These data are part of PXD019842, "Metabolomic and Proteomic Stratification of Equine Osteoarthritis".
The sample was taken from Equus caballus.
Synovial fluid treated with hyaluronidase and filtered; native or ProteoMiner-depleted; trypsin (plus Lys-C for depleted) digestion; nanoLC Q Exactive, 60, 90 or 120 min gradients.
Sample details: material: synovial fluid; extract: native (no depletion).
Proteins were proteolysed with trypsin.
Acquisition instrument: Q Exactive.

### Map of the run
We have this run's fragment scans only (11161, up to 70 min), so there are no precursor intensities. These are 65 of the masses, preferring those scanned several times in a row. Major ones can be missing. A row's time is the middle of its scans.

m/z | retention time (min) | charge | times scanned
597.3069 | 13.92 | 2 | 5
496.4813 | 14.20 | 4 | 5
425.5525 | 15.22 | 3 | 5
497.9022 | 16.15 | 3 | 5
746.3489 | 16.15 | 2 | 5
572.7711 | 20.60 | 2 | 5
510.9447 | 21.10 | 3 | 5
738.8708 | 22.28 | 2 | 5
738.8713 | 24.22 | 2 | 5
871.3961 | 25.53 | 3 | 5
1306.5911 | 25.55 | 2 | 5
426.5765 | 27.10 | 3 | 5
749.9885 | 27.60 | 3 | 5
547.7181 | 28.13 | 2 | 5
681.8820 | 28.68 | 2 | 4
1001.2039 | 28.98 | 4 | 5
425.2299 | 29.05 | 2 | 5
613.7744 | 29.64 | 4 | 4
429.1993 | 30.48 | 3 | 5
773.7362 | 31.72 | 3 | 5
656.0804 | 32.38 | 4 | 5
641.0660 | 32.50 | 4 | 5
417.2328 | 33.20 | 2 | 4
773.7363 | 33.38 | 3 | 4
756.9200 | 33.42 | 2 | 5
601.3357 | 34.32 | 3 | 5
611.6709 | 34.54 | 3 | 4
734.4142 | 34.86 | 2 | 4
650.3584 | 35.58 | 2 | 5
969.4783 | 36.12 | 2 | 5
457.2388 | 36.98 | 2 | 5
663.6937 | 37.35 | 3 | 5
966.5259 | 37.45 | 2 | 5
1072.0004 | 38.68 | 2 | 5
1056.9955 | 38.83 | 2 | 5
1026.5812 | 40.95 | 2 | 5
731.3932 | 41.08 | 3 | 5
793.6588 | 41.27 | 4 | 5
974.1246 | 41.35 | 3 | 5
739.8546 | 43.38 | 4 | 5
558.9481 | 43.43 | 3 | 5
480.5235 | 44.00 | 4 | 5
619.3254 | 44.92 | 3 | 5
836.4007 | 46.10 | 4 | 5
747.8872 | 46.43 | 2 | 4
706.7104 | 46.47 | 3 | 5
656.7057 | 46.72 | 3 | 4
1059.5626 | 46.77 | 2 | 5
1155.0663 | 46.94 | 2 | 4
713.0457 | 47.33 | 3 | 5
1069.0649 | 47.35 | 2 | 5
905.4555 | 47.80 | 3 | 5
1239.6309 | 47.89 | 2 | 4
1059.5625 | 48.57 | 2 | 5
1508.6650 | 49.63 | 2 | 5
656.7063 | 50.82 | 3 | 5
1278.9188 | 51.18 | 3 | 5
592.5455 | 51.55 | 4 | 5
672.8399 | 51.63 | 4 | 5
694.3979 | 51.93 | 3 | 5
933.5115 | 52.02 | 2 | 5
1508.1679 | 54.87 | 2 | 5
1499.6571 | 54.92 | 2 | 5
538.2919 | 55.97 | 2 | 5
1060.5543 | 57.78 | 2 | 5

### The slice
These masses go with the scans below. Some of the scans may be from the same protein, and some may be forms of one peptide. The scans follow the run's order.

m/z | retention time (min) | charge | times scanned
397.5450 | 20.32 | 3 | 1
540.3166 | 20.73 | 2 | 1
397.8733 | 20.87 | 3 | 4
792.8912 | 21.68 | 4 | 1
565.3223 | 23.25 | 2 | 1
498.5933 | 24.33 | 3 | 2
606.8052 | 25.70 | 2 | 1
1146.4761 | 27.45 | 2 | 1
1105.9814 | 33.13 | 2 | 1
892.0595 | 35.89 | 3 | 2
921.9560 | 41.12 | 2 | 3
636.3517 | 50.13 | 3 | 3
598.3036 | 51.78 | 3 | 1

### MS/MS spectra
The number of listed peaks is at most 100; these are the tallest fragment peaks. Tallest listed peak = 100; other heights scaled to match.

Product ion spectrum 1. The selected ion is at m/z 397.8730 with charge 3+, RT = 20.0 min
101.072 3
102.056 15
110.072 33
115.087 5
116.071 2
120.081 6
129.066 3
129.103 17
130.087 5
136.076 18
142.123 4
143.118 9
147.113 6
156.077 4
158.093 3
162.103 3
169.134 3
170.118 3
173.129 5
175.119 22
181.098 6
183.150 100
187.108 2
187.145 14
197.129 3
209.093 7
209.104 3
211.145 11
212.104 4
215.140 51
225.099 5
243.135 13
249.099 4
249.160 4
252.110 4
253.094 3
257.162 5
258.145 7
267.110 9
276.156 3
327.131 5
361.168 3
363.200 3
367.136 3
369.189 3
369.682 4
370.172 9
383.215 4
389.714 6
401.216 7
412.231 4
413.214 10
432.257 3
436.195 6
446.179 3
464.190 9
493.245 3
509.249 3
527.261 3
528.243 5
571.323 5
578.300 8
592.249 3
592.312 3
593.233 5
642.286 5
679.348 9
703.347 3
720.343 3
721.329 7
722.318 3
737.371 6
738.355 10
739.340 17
Peak identities:
147.113 → y_1
412.231 → y_3
527.261 → y_4
642.286 → y_5
739.340 → y_6
370.172 → y_6(2+)
243.135 → b_2
129.103 → y_1-18
130.087 → y_1-17
257.162 → y_2-18
258.145 → y_2-17
509.249 → y_4-18
721.329 → y_6-18
722.318 → y_6-17
361.168 → y_6-18(2+)
215.140 → a_2
593.233 → PDN(deam)HQ internal
101.072 → immonium Q
102.056 → immonium E
110.072 → immonium H
Rank 1: IEPIPDN(deam)HQK
Probability correct: 0.65
Other possibilities: IEPIPDNHQ(deam)K [0.35]
These differ only in where the modification sits.
Source protein: Immunoglobulin heavy constant mu (IGHM, A0A3Q2I9S7) (or a close relative)

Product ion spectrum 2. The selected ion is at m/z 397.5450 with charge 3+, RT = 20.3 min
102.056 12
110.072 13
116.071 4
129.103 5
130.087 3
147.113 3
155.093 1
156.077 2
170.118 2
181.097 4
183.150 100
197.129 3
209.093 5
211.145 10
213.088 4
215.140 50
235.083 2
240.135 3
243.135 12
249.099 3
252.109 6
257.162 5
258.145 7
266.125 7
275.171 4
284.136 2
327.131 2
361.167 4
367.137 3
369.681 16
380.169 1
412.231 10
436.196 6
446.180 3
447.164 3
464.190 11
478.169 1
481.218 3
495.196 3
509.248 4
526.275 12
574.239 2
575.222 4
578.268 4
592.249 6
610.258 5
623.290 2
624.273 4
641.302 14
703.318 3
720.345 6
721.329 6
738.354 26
Peak identities:
147.113 → y_1
275.171 → y_2
412.231 → y_3
526.275 → y_4
641.302 → y_5
738.354 → y_6
369.681 → y_6(2+)
243.135 → b_2
129.103 → y_1-18
130.087 → y_1-17
257.162 → y_2-18
258.145 → y_2-17
509.248 → y_4-17
623.290 → y_5-18
624.273 → y_5-17
720.345 → y_6-18
721.329 → y_6-17
361.167 → y_6-17(2+)
215.140 → a_2
183.150 → PI-28 internal
211.145 → PI internal
213.088 → PD internal
252.109 → NH internal
266.125 → HQ internal
327.131 → PDN internal
367.137 → DNH internal
380.169 → NHQ internal
464.190 → PDNH internal
495.196 → DNHQ internal
592.249 → PDNHQ internal
102.056 → immonium E
110.072 → immonium H
Rank 1: IEPIPDNHQK
Probability correct: 0.99
Source protein: Immunoglobulin heavy constant mu (IGHM, A0A3Q2I9S7) (or a close relative)

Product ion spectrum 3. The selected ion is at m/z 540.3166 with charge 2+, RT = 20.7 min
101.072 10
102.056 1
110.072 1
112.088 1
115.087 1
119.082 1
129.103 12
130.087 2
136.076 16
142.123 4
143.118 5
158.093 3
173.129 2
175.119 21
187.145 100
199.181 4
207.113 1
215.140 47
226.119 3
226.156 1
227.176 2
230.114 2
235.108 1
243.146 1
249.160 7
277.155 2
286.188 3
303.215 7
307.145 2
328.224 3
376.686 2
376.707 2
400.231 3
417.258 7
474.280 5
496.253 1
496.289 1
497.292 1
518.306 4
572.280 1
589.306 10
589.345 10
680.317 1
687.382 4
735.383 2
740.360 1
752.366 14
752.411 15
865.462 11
Peak identities:
175.119 → y_1
303.215 → y_2
417.258 → y_3
518.306 → y_4
589.345 → y_5
752.411 → y_6
376.707 → y_6(2+)
215.140 → b_2
328.224 → b_3
158.093 → y_1-17
286.188 → y_2-17
400.231 → y_3-17
735.383 → y_6-17
187.145 → a_2
199.181 → LI-28 internal
207.113 → YA-28 internal
227.176 → LI internal
235.108 → YA internal
243.146 → NK internal
249.160 → IY-28 internal
277.155 → IY internal
112.088 → immonium R-17
136.076 → immonium Y
Rank 1: TLIYATNKR
Probability correct: 0.99
Source protein: a variant or close relative of Immmunoglobulin lambda light chain variable region (IGL, A0A0A1E6F3)

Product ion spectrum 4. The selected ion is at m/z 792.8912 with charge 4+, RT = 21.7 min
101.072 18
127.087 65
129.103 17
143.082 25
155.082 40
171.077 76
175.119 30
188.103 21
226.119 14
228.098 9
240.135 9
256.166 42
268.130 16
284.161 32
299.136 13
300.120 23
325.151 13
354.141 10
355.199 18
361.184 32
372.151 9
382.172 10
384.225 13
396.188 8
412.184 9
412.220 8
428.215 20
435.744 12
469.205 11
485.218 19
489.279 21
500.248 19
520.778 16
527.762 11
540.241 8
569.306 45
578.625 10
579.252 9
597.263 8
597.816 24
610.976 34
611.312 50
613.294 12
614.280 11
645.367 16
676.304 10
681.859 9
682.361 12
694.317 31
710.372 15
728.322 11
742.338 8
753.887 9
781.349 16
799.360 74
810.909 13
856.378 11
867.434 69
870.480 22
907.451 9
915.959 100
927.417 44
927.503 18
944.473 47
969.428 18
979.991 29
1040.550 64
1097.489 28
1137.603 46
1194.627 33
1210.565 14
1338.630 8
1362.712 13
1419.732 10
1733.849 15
Peak identities:
175.119 → y_1
361.184 → y_3
489.279 → y_4
645.367 → y_6
870.480 → y_8
435.744 → y_8(2+)
927.503 → y_9
1040.550 → y_10
520.778 → y_10(2+)
1137.603 → y_11
569.306 → y_11(2+)
1194.627 → y_12
597.816 → y_12(2+)
1362.712 → y_14
681.859 → y_14(2+)
1419.732 → y_15
710.372 → y_15(2+)
753.887 → y_16(2+)
810.909 → y_18(2+)
1733.849 → y_19
867.434 → y_19(2+)
578.625 → y_19(3+)
915.959 → y_20(2+)
610.976 → y_20(3+)
944.473 → y_21(2+)
979.991 → y_22(2+)
299.136 → b_4
613.294 → b_7
742.338 → b_8
799.360 → b_9
856.378 → b_10
927.417 → b_11
1097.489 → b_13
1210.565 → b_14
1338.630 → b_16
907.451 → y_20-17(2+)
781.349 → b_9-18
540.241 → b_13-18(2+)
101.072 → a_2
127.087 → GP-28 internal
143.082 → P(ox)G-28 internal
155.082 → GP internal
171.077 → P(ox)G internal
226.119 → PQ internal
228.098 → P(ox)GG internal
268.130 → GPP(ox) internal
284.161 → P(ox)GI internal
300.120 → P(ox)GE internal
325.151 → GPP(ox)G internal
355.199 → AP(ox)GI internal
372.151 → P(ox)GGSG internal
396.188 → P(ox)GPQ internal
412.184 → PP(ox)GGS internal
412.220 → P(ox)GIAG internal
428.215 → P(ox)GEK internal
469.205 → PP(ox)GGSG internal
614.280 → P(ox)GEKGE internal
611.312 → y_20(3+) 13C
682.361 → y_14(2+) 13C
Rank 1: GAP(ox)GEKGEGGAP(ox)GIAGPP(ox)GGSGPAGPP(ox)GPQGVKGER
Probability correct: 0.65
Source protein: Collagen type III alpha 1 chain (COL3A1, A0A9L0T3T3), if the peptide is right

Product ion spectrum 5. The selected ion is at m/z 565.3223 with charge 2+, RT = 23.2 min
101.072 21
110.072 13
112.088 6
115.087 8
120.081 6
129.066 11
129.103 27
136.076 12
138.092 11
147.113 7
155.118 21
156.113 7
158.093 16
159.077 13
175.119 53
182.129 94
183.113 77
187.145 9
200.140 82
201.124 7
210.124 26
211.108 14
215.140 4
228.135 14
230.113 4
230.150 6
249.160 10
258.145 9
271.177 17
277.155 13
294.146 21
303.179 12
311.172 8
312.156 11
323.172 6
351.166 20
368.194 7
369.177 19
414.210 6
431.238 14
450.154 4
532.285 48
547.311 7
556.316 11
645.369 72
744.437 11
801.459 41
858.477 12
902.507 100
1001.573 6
Peak identities:
175.119 → y_1
303.179 → y_3
431.238 → y_4
532.285 → y_5
645.369 → y_6
744.437 → y_7
801.459 → y_8
902.507 → y_9
1001.573 → y_10
228.135 → b_2
158.093 → y_1-17
414.210 → y_4-17
210.124 → b_2-18
211.108 → b_2-17
311.172 → b_3-18
312.156 → b_3-17
368.194 → b_4-18
369.177 → b_4-17
101.072 → a_1
200.140 → a_2
556.316 → p-18(2+)
129.066 → GA internal
159.077 → TG internal
183.113 → VT-18 internal
187.145 → IT-28 internal
201.124 → VT internal
215.140 → IT internal
230.113 → TQ internal
258.145 → VTG internal
112.088 → immonium R-17
Rank 1: QVTGVITQGAR
Probability correct: 0.99
Source protein: Milk fat globule EGF and factor V/VIII domain containing (MFGE8, F7B0S3)

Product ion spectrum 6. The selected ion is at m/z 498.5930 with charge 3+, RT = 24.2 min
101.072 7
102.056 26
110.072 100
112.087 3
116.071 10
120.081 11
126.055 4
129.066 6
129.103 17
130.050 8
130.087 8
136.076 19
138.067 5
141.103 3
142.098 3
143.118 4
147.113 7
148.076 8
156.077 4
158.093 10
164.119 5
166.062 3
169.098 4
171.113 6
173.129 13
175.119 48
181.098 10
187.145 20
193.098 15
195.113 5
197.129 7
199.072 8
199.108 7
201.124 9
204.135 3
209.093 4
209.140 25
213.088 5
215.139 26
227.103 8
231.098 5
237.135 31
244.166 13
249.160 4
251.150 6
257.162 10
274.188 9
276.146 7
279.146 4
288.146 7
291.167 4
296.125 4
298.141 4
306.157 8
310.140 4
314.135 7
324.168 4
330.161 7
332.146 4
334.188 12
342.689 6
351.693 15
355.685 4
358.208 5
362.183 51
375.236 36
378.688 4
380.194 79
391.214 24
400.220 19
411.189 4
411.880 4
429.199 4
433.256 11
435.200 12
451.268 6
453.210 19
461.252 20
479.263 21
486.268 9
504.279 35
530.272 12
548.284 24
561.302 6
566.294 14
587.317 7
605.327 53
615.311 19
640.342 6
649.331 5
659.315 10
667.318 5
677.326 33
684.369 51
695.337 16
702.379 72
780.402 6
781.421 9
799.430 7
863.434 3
Peak identities:
175.119 → y_1
274.188 → y_2
375.236 → y_3
504.279 → y_4
605.327 → y_5
702.379 → y_6
351.693 → y_6(2+)
799.430 → y_7
400.220 → y_7(2+)
380.194 → b_3
479.263 → b_4
566.294 → b_5
695.337 → b_6
158.093 → y_1-17
257.162 → y_2-17
358.208 → y_3-17
486.268 → y_4-18
587.317 → y_5-18
684.369 → y_6-18
342.689 → y_6-18(2+)
781.421 → y_7-18
391.214 → y_7-18(2+)
362.183 → b_3-18
461.252 → b_4-18
548.284 → b_5-18
677.326 → b_6-18
102.056 → a_1
215.139 → a_2
451.268 → a_4
171.113 → PT-28 internal
173.129 → TV-28 internal
181.098 → PT-18 internal
195.113 → PP internal
199.108 → PT internal
201.124 → TV internal
209.093 → EP-18 internal
209.140 → HV-28 internal
213.088 → TE-18 internal
227.103 → EP internal
231.098 → TE internal
237.135 → HV internal
251.150 → IH internal
296.125 → SEP-18 internal
306.157 → HVS-18 internal
314.135 → SEP internal
324.168 → HVS internal
332.146 → TET internal
411.189 → SEPP internal
429.199 → PTET internal
453.210 → HVSE internal
110.072 → immonium H
112.087 → immonium R-17
Rank 1: EIHVSEPPTETVR
Probability correct: 0.99
Source protein: Alpha-2-macroglobulin (A2M, F6RI47)

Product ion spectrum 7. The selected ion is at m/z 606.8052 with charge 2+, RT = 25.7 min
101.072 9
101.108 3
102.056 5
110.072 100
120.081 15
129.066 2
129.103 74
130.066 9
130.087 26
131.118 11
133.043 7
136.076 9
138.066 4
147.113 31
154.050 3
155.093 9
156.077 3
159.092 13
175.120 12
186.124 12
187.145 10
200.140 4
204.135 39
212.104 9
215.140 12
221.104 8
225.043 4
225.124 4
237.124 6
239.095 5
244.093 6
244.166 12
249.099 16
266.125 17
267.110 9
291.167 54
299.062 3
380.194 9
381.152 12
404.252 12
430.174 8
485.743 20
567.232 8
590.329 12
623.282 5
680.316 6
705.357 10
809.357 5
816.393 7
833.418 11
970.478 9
Peak identities:
147.113 → y_1
204.135 → y_2
291.167 → y_3
404.252 → y_4
590.329 → y_5
705.357 → y_6
833.418 → y_7
970.478 → y_8
485.743 → y_8(2+)
380.194 → b_3
623.282 → b_5
809.357 → b_6
129.103 → y_1-18
130.087 → y_1-17
186.124 → y_2-18
816.393 → y_7-17
225.124 → b_2-18
215.140 → a_2
244.093 → QD internal
266.125 → HQ internal
267.110 → Q(deam)H internal
381.152 → HQD internal
430.174 → QDW internal
567.232 → HQDW internal
101.072 → immonium Q
101.108 → immonium K
110.072 → immonium H
159.092 → immonium W
Rank 1: IQ(deam)HQDWLSGK
Probability correct: 0.98
Source protein: Immunoglobulin heavy constant mu (IGHM, H9GZQ9)

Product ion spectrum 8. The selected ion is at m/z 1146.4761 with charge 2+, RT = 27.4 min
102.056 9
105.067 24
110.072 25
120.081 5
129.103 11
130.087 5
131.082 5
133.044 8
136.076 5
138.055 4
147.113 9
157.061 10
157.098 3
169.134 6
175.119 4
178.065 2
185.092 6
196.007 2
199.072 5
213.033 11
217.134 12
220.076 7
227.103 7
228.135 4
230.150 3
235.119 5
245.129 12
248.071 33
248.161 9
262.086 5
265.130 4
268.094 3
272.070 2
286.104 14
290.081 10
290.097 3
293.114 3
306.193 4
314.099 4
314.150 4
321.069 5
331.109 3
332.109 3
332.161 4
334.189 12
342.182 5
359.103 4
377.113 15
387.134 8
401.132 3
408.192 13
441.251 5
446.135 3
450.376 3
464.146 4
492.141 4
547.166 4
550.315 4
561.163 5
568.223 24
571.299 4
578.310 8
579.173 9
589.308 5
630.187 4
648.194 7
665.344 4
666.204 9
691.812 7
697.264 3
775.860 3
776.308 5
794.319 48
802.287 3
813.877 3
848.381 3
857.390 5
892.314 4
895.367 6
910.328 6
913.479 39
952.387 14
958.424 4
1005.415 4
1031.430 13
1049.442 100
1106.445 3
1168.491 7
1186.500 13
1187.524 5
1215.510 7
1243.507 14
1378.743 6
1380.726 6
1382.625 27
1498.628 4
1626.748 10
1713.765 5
Peak identities:
147.113 → y_1
248.161 → y_2
408.192 → y_3
568.223 → y_4
697.264 → y_5
794.319 → y_6
895.367 → y_7
952.387 → y_8
1049.442 → y_9
1186.500 → y_10
1382.625 → y_12
691.812 → y_12(2+)
1626.748 → y_14
813.877 → y_14(2+)
1713.765 → y_15
857.390 → y_15(2+)
958.424 → y_17(2+)
248.071 → b_2
377.113 → b_3
464.146 → b_4
579.173 → b_5
666.204 → b_6
910.328 → b_8
1106.445 → b_10
1243.507 → b_11
1498.628 → b_14
129.103 → y_1-18
130.087 → y_1-17
230.150 → y_2-18
776.308 → y_6-18
1031.430 → y_9-18
1168.491 → y_10-18
848.381 → y_15-18(2+)
359.103 → b_3-18
446.135 → b_4-18
561.163 → b_5-18
648.194 → b_6-18
892.314 → b_8-18
220.076 → a_2
1215.510 → a_11
157.098 → SP-28 internal
185.092 → SP internal
217.134 → PF-28 internal
227.103 → PE internal
235.119 → HP internal
245.129 → PF internal
262.086 → C(cam)T internal
272.070 → C(cam)E-18 internal
290.081 → C(cam)E internal
290.097 → SDS internal
314.099 → ESD-18 internal
314.150 → SPF-18 internal
321.069 → C(cam)C(cam) internal
332.109 → ESD internal
332.161 → SPF internal
334.189 → PVH internal
342.182 → PFP internal
387.134 → PEC(cam) internal
441.251 → PFPV internal
492.141 → C(cam)ESD internal
547.166 → PEC(cam)C(cam) internal
578.310 → PFPVH internal
589.308 → PVHPGT internal
102.056 → immonium E
110.072 → immonium H
120.081 → immonium F
133.044 → immonium C(cam)
Rank 1: SC(cam)ESDSPFPVHPGTPEC(cam)C(cam)TK
Probability correct: 0.99
Source protein: Vitamin D-binding protein (GC, F6T0P6)

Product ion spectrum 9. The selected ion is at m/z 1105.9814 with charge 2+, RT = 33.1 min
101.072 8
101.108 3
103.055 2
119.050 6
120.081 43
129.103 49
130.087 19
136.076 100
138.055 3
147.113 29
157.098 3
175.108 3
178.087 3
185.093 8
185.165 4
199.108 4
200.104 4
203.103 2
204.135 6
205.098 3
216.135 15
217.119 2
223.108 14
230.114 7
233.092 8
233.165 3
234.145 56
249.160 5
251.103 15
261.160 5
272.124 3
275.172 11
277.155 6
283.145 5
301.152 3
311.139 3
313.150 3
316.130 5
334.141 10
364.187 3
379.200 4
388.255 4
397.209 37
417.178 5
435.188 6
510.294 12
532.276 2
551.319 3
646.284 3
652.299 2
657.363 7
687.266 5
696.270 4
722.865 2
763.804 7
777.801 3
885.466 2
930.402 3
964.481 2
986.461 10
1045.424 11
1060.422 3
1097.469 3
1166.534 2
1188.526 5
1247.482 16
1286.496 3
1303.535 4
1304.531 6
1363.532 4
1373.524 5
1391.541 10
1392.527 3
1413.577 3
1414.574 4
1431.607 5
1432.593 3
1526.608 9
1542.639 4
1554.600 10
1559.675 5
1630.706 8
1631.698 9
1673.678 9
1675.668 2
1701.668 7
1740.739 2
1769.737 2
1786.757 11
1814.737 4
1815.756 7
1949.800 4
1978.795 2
Peak identities:
147.113 → y_1
234.145 → y_2
397.209 → y_3
510.294 → y_4
657.363 → y_5
964.481 → y_8
1166.534 → y_10
1431.607 → y_12
1559.675 → y_13
1630.706 → y_14
930.402 → y_16(2+)
251.103 → b_2
652.299 → b_6
1045.424 → b_9
1247.482 → b_11
1391.541 → b_13
1554.600 → b_14
1701.668 → b_15
1814.737 → b_16
129.103 → y_1-18
130.087 → y_1-17
216.135 → y_2-18
217.119 → y_2-17
379.200 → y_3-18
1414.574 → y_12-17
1542.639 → y_13-17
1740.739 → y_15-18
233.092 → b_2-18
334.141 → b_3-18
435.188 → b_4-18
1286.496 → b_12-18
1373.524 → b_13-18
223.108 → a_2
1363.532 → a_13
1526.608 → a_14
1673.678 → a_15
1786.757 → a_16
1097.469 → p-17(2+)
175.108 → TT-28 internal
185.093 → TT-18 internal
200.104 → QA internal
203.103 → TT internal
230.114 → TQ internal
233.165 → FL-28 internal
249.160 → LY-28 internal
261.160 → FL internal
277.155 → LY internal
283.145 → YF-28 internal
301.152 → TQA internal
311.139 → YF internal
364.187 → LYS internal
101.072 → immonium Q
101.108 → immonium K
120.081 → immonium F
136.076 → immonium Y
1631.698 → y_14 13C
Rank 1: YSTTQAQQDSDGSYFLYSK, carrying a sodium ion in place of a proton (+21.982 Da) at an undetermined site
Probability correct: 0.90
Source protein: Immunoglobulin heavy constant mu (IGHM, A0A3Q2I9S7)

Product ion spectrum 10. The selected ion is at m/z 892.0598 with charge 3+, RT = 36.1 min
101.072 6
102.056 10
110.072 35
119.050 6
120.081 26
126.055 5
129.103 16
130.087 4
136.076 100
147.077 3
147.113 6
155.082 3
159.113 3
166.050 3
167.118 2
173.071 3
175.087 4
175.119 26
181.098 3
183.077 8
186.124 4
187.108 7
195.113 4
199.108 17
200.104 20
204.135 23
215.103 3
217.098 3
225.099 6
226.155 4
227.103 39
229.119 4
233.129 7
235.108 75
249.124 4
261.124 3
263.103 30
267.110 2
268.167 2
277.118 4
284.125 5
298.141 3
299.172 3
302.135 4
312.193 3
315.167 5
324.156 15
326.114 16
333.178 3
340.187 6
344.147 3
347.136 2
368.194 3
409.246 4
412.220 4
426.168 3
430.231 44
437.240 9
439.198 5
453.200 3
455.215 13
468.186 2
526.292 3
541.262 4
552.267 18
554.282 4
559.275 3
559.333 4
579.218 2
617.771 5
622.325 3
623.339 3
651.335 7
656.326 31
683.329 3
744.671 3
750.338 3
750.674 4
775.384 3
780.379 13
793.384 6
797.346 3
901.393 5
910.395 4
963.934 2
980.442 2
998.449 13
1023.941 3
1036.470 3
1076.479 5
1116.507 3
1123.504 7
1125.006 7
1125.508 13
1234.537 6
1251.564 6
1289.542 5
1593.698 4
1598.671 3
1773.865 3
Peak identities:
147.113 → y_1
204.135 → y_2
333.178 → y_3
430.231 → y_4
559.275 → y_5
656.326 → y_6
793.384 → y_7
1036.470 → y_9
1123.504 → y_10
1251.564 → y_11
1598.671 → y_13
1125.006 → y_19(2+)
750.338 → y_19(3+)
263.103 → b_2
426.168 → b_3
129.103 → y_1-18
130.087 → y_1-17
186.124 → y_2-18
187.108 → y_2-17
315.167 → y_3-18
412.220 → y_4-18
541.262 → y_5-18
453.200 → y_8-17(2+)
1234.537 → y_11-17
617.771 → y_11-17(2+)
235.108 → a_2
167.118 → PP-28 internal
195.113 → PP internal
199.108 → PE-28 internal
215.103 → DV internal
227.103 → PE internal
229.119 → ID internal
233.129 → YP-28 internal
261.124 → YP internal
267.110 → EH internal
284.125 → PEG internal
324.156 → PPE internal
340.187 → PEI internal
344.147 → DVE internal
347.136 → W(diox)Q internal
437.240 → PPEI internal
455.215 → PEID internal
468.186 → SNEH internal
552.267 → PPEID internal
554.282 → PEIDV internal
651.335 → PPEIDV internal
683.329 → PEIDVE internal
101.072 → immonium Q
102.056 → immonium E
110.072 → immonium H
120.081 → immonium F
136.076 → immonium Y
750.674 → y_19(3+) 13C
1125.508 → y_19(2+) 13C
Rank 1: DFYPPEIDVEW(diox)QSNEHPEPEGK
Probability correct: 0.70
Source protein: Immunoglobulin heavy constant mu (IGHM, H9GZQ9), if the peptide is right

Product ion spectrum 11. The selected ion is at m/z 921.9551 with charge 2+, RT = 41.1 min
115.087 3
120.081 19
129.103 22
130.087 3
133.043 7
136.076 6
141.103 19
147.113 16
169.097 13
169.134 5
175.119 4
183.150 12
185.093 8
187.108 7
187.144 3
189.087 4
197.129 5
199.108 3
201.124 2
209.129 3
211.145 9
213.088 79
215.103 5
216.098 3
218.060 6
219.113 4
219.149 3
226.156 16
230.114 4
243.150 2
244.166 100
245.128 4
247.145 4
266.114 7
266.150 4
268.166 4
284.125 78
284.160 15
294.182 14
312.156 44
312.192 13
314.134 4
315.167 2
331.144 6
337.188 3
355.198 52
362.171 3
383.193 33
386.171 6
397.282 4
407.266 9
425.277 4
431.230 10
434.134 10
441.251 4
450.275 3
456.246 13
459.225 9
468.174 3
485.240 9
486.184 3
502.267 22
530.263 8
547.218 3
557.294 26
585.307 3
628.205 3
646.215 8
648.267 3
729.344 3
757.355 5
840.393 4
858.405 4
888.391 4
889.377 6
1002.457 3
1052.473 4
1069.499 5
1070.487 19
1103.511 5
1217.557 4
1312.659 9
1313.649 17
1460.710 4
Peak identities:
147.113 → y_1
244.166 → y_2
456.246 → y_4
557.294 → y_5
729.344 → y_7
889.377 → y_8
1002.457 → y_9
1103.511 → y_10
1313.649 → y_12
1460.710 → y_13
169.097 → b_2
284.125 → b_3
383.193 → b_4
530.263 → b_5
129.103 → y_1-18
130.087 → y_1-17
226.156 → y_2-18
266.114 → b_3-18
141.103 → a_2
355.198 → a_4
502.267 → a_5
294.182 → PLT-18 internal
312.156 → PDV internal
312.192 → PLT internal
314.134 → N(deam)TP internal
331.144 → IC(cam)G internal
362.171 → DVF internal
425.277 → PLTI internal
434.134 → C(cam)GN(deam)T internal
459.225 → PDVF internal
585.307 → PLTIC(cam) internal
120.081 → immonium F
133.043 → immonium C(cam)
Rank 1: APDVFPLTIC(cam)GN(deam)TPDPK
Probability correct: 0.98
Source protein: Immunoglobulin heavy constant mu (IGHM, H9GZQ9)

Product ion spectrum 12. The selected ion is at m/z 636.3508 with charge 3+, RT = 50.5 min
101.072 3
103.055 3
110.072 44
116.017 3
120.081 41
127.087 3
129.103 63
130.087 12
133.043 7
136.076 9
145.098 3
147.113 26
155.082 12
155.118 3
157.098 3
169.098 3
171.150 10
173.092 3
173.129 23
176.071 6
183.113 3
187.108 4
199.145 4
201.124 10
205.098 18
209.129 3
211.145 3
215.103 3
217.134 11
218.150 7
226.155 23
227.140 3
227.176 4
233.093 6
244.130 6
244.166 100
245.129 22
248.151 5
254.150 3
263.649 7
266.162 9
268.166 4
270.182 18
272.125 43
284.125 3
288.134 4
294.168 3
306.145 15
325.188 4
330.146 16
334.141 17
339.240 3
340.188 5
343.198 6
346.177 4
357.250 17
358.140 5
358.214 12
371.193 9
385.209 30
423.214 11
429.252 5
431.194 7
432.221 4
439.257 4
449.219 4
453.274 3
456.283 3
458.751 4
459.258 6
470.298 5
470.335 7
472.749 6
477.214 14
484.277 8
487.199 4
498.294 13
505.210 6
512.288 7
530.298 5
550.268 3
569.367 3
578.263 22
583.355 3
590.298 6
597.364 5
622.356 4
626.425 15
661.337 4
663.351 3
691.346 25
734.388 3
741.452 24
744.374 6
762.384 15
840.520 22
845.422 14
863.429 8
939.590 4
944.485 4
Peak identities: none
Rank 1: no peptide assigned

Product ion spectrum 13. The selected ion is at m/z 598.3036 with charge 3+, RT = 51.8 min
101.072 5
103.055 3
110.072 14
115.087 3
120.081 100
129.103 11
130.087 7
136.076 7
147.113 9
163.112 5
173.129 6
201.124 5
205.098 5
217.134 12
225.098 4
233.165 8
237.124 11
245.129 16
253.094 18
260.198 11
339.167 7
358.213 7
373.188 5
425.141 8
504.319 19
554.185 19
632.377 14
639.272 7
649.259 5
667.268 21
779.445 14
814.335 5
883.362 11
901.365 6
Peak identities:
147.113 → y_1
260.198 → y_2
504.319 → y_4
632.377 → y_6
779.445 → y_7
253.094 → b_2
425.141 → b_4
554.185 → b_5
667.268 → b_6
814.335 → b_7
901.365 → b_8
129.103 → y_1-18
130.087 → y_1-17
649.259 → b_6-18
883.362 → b_8-18
225.098 → a_2
639.272 → a_6
173.129 → SL-28 internal
201.124 → SL internal
205.098 → FG internal
217.134 → PF-28 internal
245.129 → PF internal
358.213 → PFL internal
373.188 → FGAP internal
110.072 → immonium H
120.081 → immonium F
Rank 1: DHGDELFSLFGAPFLK
Probability correct: 0.99
Source protein: Carboxylic ester hydrolase (LOC100050685, A0A9L0SFT5)

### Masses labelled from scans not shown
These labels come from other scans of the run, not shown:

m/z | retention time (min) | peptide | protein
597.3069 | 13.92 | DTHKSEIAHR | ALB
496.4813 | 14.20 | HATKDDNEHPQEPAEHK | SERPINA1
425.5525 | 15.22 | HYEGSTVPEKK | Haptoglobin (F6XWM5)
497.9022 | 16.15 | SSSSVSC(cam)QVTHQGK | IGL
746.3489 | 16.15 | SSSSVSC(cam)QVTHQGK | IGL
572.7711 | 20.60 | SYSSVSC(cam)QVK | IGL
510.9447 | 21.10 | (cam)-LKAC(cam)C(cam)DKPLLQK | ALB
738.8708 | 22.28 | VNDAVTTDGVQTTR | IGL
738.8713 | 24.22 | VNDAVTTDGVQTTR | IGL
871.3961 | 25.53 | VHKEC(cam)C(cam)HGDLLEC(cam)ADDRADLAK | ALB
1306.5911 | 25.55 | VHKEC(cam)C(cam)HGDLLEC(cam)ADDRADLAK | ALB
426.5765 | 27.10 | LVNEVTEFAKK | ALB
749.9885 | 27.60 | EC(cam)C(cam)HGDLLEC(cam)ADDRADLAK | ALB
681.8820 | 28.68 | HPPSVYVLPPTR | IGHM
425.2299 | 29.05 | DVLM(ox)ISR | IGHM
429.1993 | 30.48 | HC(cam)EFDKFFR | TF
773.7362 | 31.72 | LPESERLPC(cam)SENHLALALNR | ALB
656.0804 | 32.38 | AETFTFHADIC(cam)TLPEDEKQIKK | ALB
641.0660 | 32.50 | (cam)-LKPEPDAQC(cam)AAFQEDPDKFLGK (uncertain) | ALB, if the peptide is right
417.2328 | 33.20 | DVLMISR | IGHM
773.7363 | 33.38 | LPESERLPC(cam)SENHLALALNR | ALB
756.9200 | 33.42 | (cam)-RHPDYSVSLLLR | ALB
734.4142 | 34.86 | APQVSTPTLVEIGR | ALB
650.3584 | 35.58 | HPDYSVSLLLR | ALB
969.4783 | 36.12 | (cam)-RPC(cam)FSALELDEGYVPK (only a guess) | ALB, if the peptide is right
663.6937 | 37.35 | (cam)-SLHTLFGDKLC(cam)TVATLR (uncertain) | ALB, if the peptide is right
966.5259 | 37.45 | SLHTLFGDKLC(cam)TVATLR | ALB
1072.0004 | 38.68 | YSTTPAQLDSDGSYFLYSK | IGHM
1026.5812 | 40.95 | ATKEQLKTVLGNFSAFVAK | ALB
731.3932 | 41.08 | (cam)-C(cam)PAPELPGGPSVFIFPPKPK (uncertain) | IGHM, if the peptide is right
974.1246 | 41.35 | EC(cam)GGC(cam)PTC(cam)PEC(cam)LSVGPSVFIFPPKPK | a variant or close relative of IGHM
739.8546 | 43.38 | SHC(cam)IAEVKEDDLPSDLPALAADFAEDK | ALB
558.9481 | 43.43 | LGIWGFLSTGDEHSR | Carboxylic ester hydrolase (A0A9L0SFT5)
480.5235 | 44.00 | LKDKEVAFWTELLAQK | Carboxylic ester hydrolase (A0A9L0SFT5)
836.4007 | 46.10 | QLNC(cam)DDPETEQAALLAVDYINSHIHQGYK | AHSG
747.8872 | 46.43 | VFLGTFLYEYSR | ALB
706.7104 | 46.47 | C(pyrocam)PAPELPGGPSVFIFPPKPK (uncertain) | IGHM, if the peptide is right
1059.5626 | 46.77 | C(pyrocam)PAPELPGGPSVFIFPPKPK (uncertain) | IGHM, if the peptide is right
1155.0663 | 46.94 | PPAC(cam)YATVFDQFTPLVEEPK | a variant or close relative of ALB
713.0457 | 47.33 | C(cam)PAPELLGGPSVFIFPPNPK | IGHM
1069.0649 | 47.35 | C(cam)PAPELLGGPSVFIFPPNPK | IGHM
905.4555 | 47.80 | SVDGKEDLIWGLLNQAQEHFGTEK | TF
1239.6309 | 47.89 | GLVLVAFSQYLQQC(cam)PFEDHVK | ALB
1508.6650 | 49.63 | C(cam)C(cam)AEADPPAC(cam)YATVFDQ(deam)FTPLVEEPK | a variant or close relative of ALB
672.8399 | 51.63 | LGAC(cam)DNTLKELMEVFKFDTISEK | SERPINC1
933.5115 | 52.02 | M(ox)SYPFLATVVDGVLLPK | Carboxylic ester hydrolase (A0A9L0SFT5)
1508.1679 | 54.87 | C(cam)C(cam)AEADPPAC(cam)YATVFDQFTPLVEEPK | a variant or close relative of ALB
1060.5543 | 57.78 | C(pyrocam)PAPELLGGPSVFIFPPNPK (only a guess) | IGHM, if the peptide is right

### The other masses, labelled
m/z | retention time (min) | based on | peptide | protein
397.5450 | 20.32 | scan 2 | IEPIPDNHQK | IGHM (or a close relative)
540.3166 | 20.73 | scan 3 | TLIYATNKR | a variant or close relative of IGL
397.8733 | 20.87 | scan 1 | IEPIPDN(deam)HQK (site uncertain) | IGHM (or a close relative)
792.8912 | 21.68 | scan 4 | GAP(ox)GEKGEGGAP(ox)GIAGPP(ox)GGSGPAGPP(ox)GPQGVKGER (uncertain) | COL3A1, if the peptide is right
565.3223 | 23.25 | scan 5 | QVTGVITQGAR | MFGE8
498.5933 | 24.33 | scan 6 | EIHVSEPPTETVR | A2M
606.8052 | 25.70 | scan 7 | IQ(deam)HQDWLSGK | IGHM
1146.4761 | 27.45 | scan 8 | SC(cam)ESDSPFPVHPGTPEC(cam)C(cam)TK | Vitamin D-binding protein (F6T0P6)
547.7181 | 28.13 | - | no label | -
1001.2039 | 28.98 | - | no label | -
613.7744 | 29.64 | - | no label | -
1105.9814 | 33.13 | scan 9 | YSTTQAQQDSDGSYFLYSK + a sodium ion in place of a proton (+21.982 Da) (site open) | IGHM
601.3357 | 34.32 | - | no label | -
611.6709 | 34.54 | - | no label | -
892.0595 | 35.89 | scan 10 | DFYPPEIDVEW(diox)QSNEHPEPEGK (uncertain) | IGHM, if the peptide is right
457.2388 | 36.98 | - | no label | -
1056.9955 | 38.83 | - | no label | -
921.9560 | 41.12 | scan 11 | APDVFPLTIC(cam)GN(deam)TPDPK | IGHM
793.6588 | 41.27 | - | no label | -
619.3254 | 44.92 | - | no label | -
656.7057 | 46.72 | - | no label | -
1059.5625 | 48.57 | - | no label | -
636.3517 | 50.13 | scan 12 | no label | -
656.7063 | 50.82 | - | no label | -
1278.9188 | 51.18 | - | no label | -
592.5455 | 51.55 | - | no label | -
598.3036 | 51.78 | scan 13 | DHGDELFSLFGAPFLK | Carboxylic ester hydrolase (A0A9L0SFT5)
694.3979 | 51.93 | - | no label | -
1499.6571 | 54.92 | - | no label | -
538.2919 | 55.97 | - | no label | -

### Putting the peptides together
- Scans 1, 2 and 9: 2 peptides of Immunoglobulin heavy constant mu (IGHM, A0A3Q2I9S7). These scans cover residues 126-135 and 309-327 of its 453 residues. 1 of the peptides could also come from a close relative.
- Scans 7 and 11: 2 peptides of Immunoglobulin heavy constant mu (IGHM, H9GZQ9). These scans cover residues 135-151 and 315-324 of its 525 residues. Scan 10 may belong here too.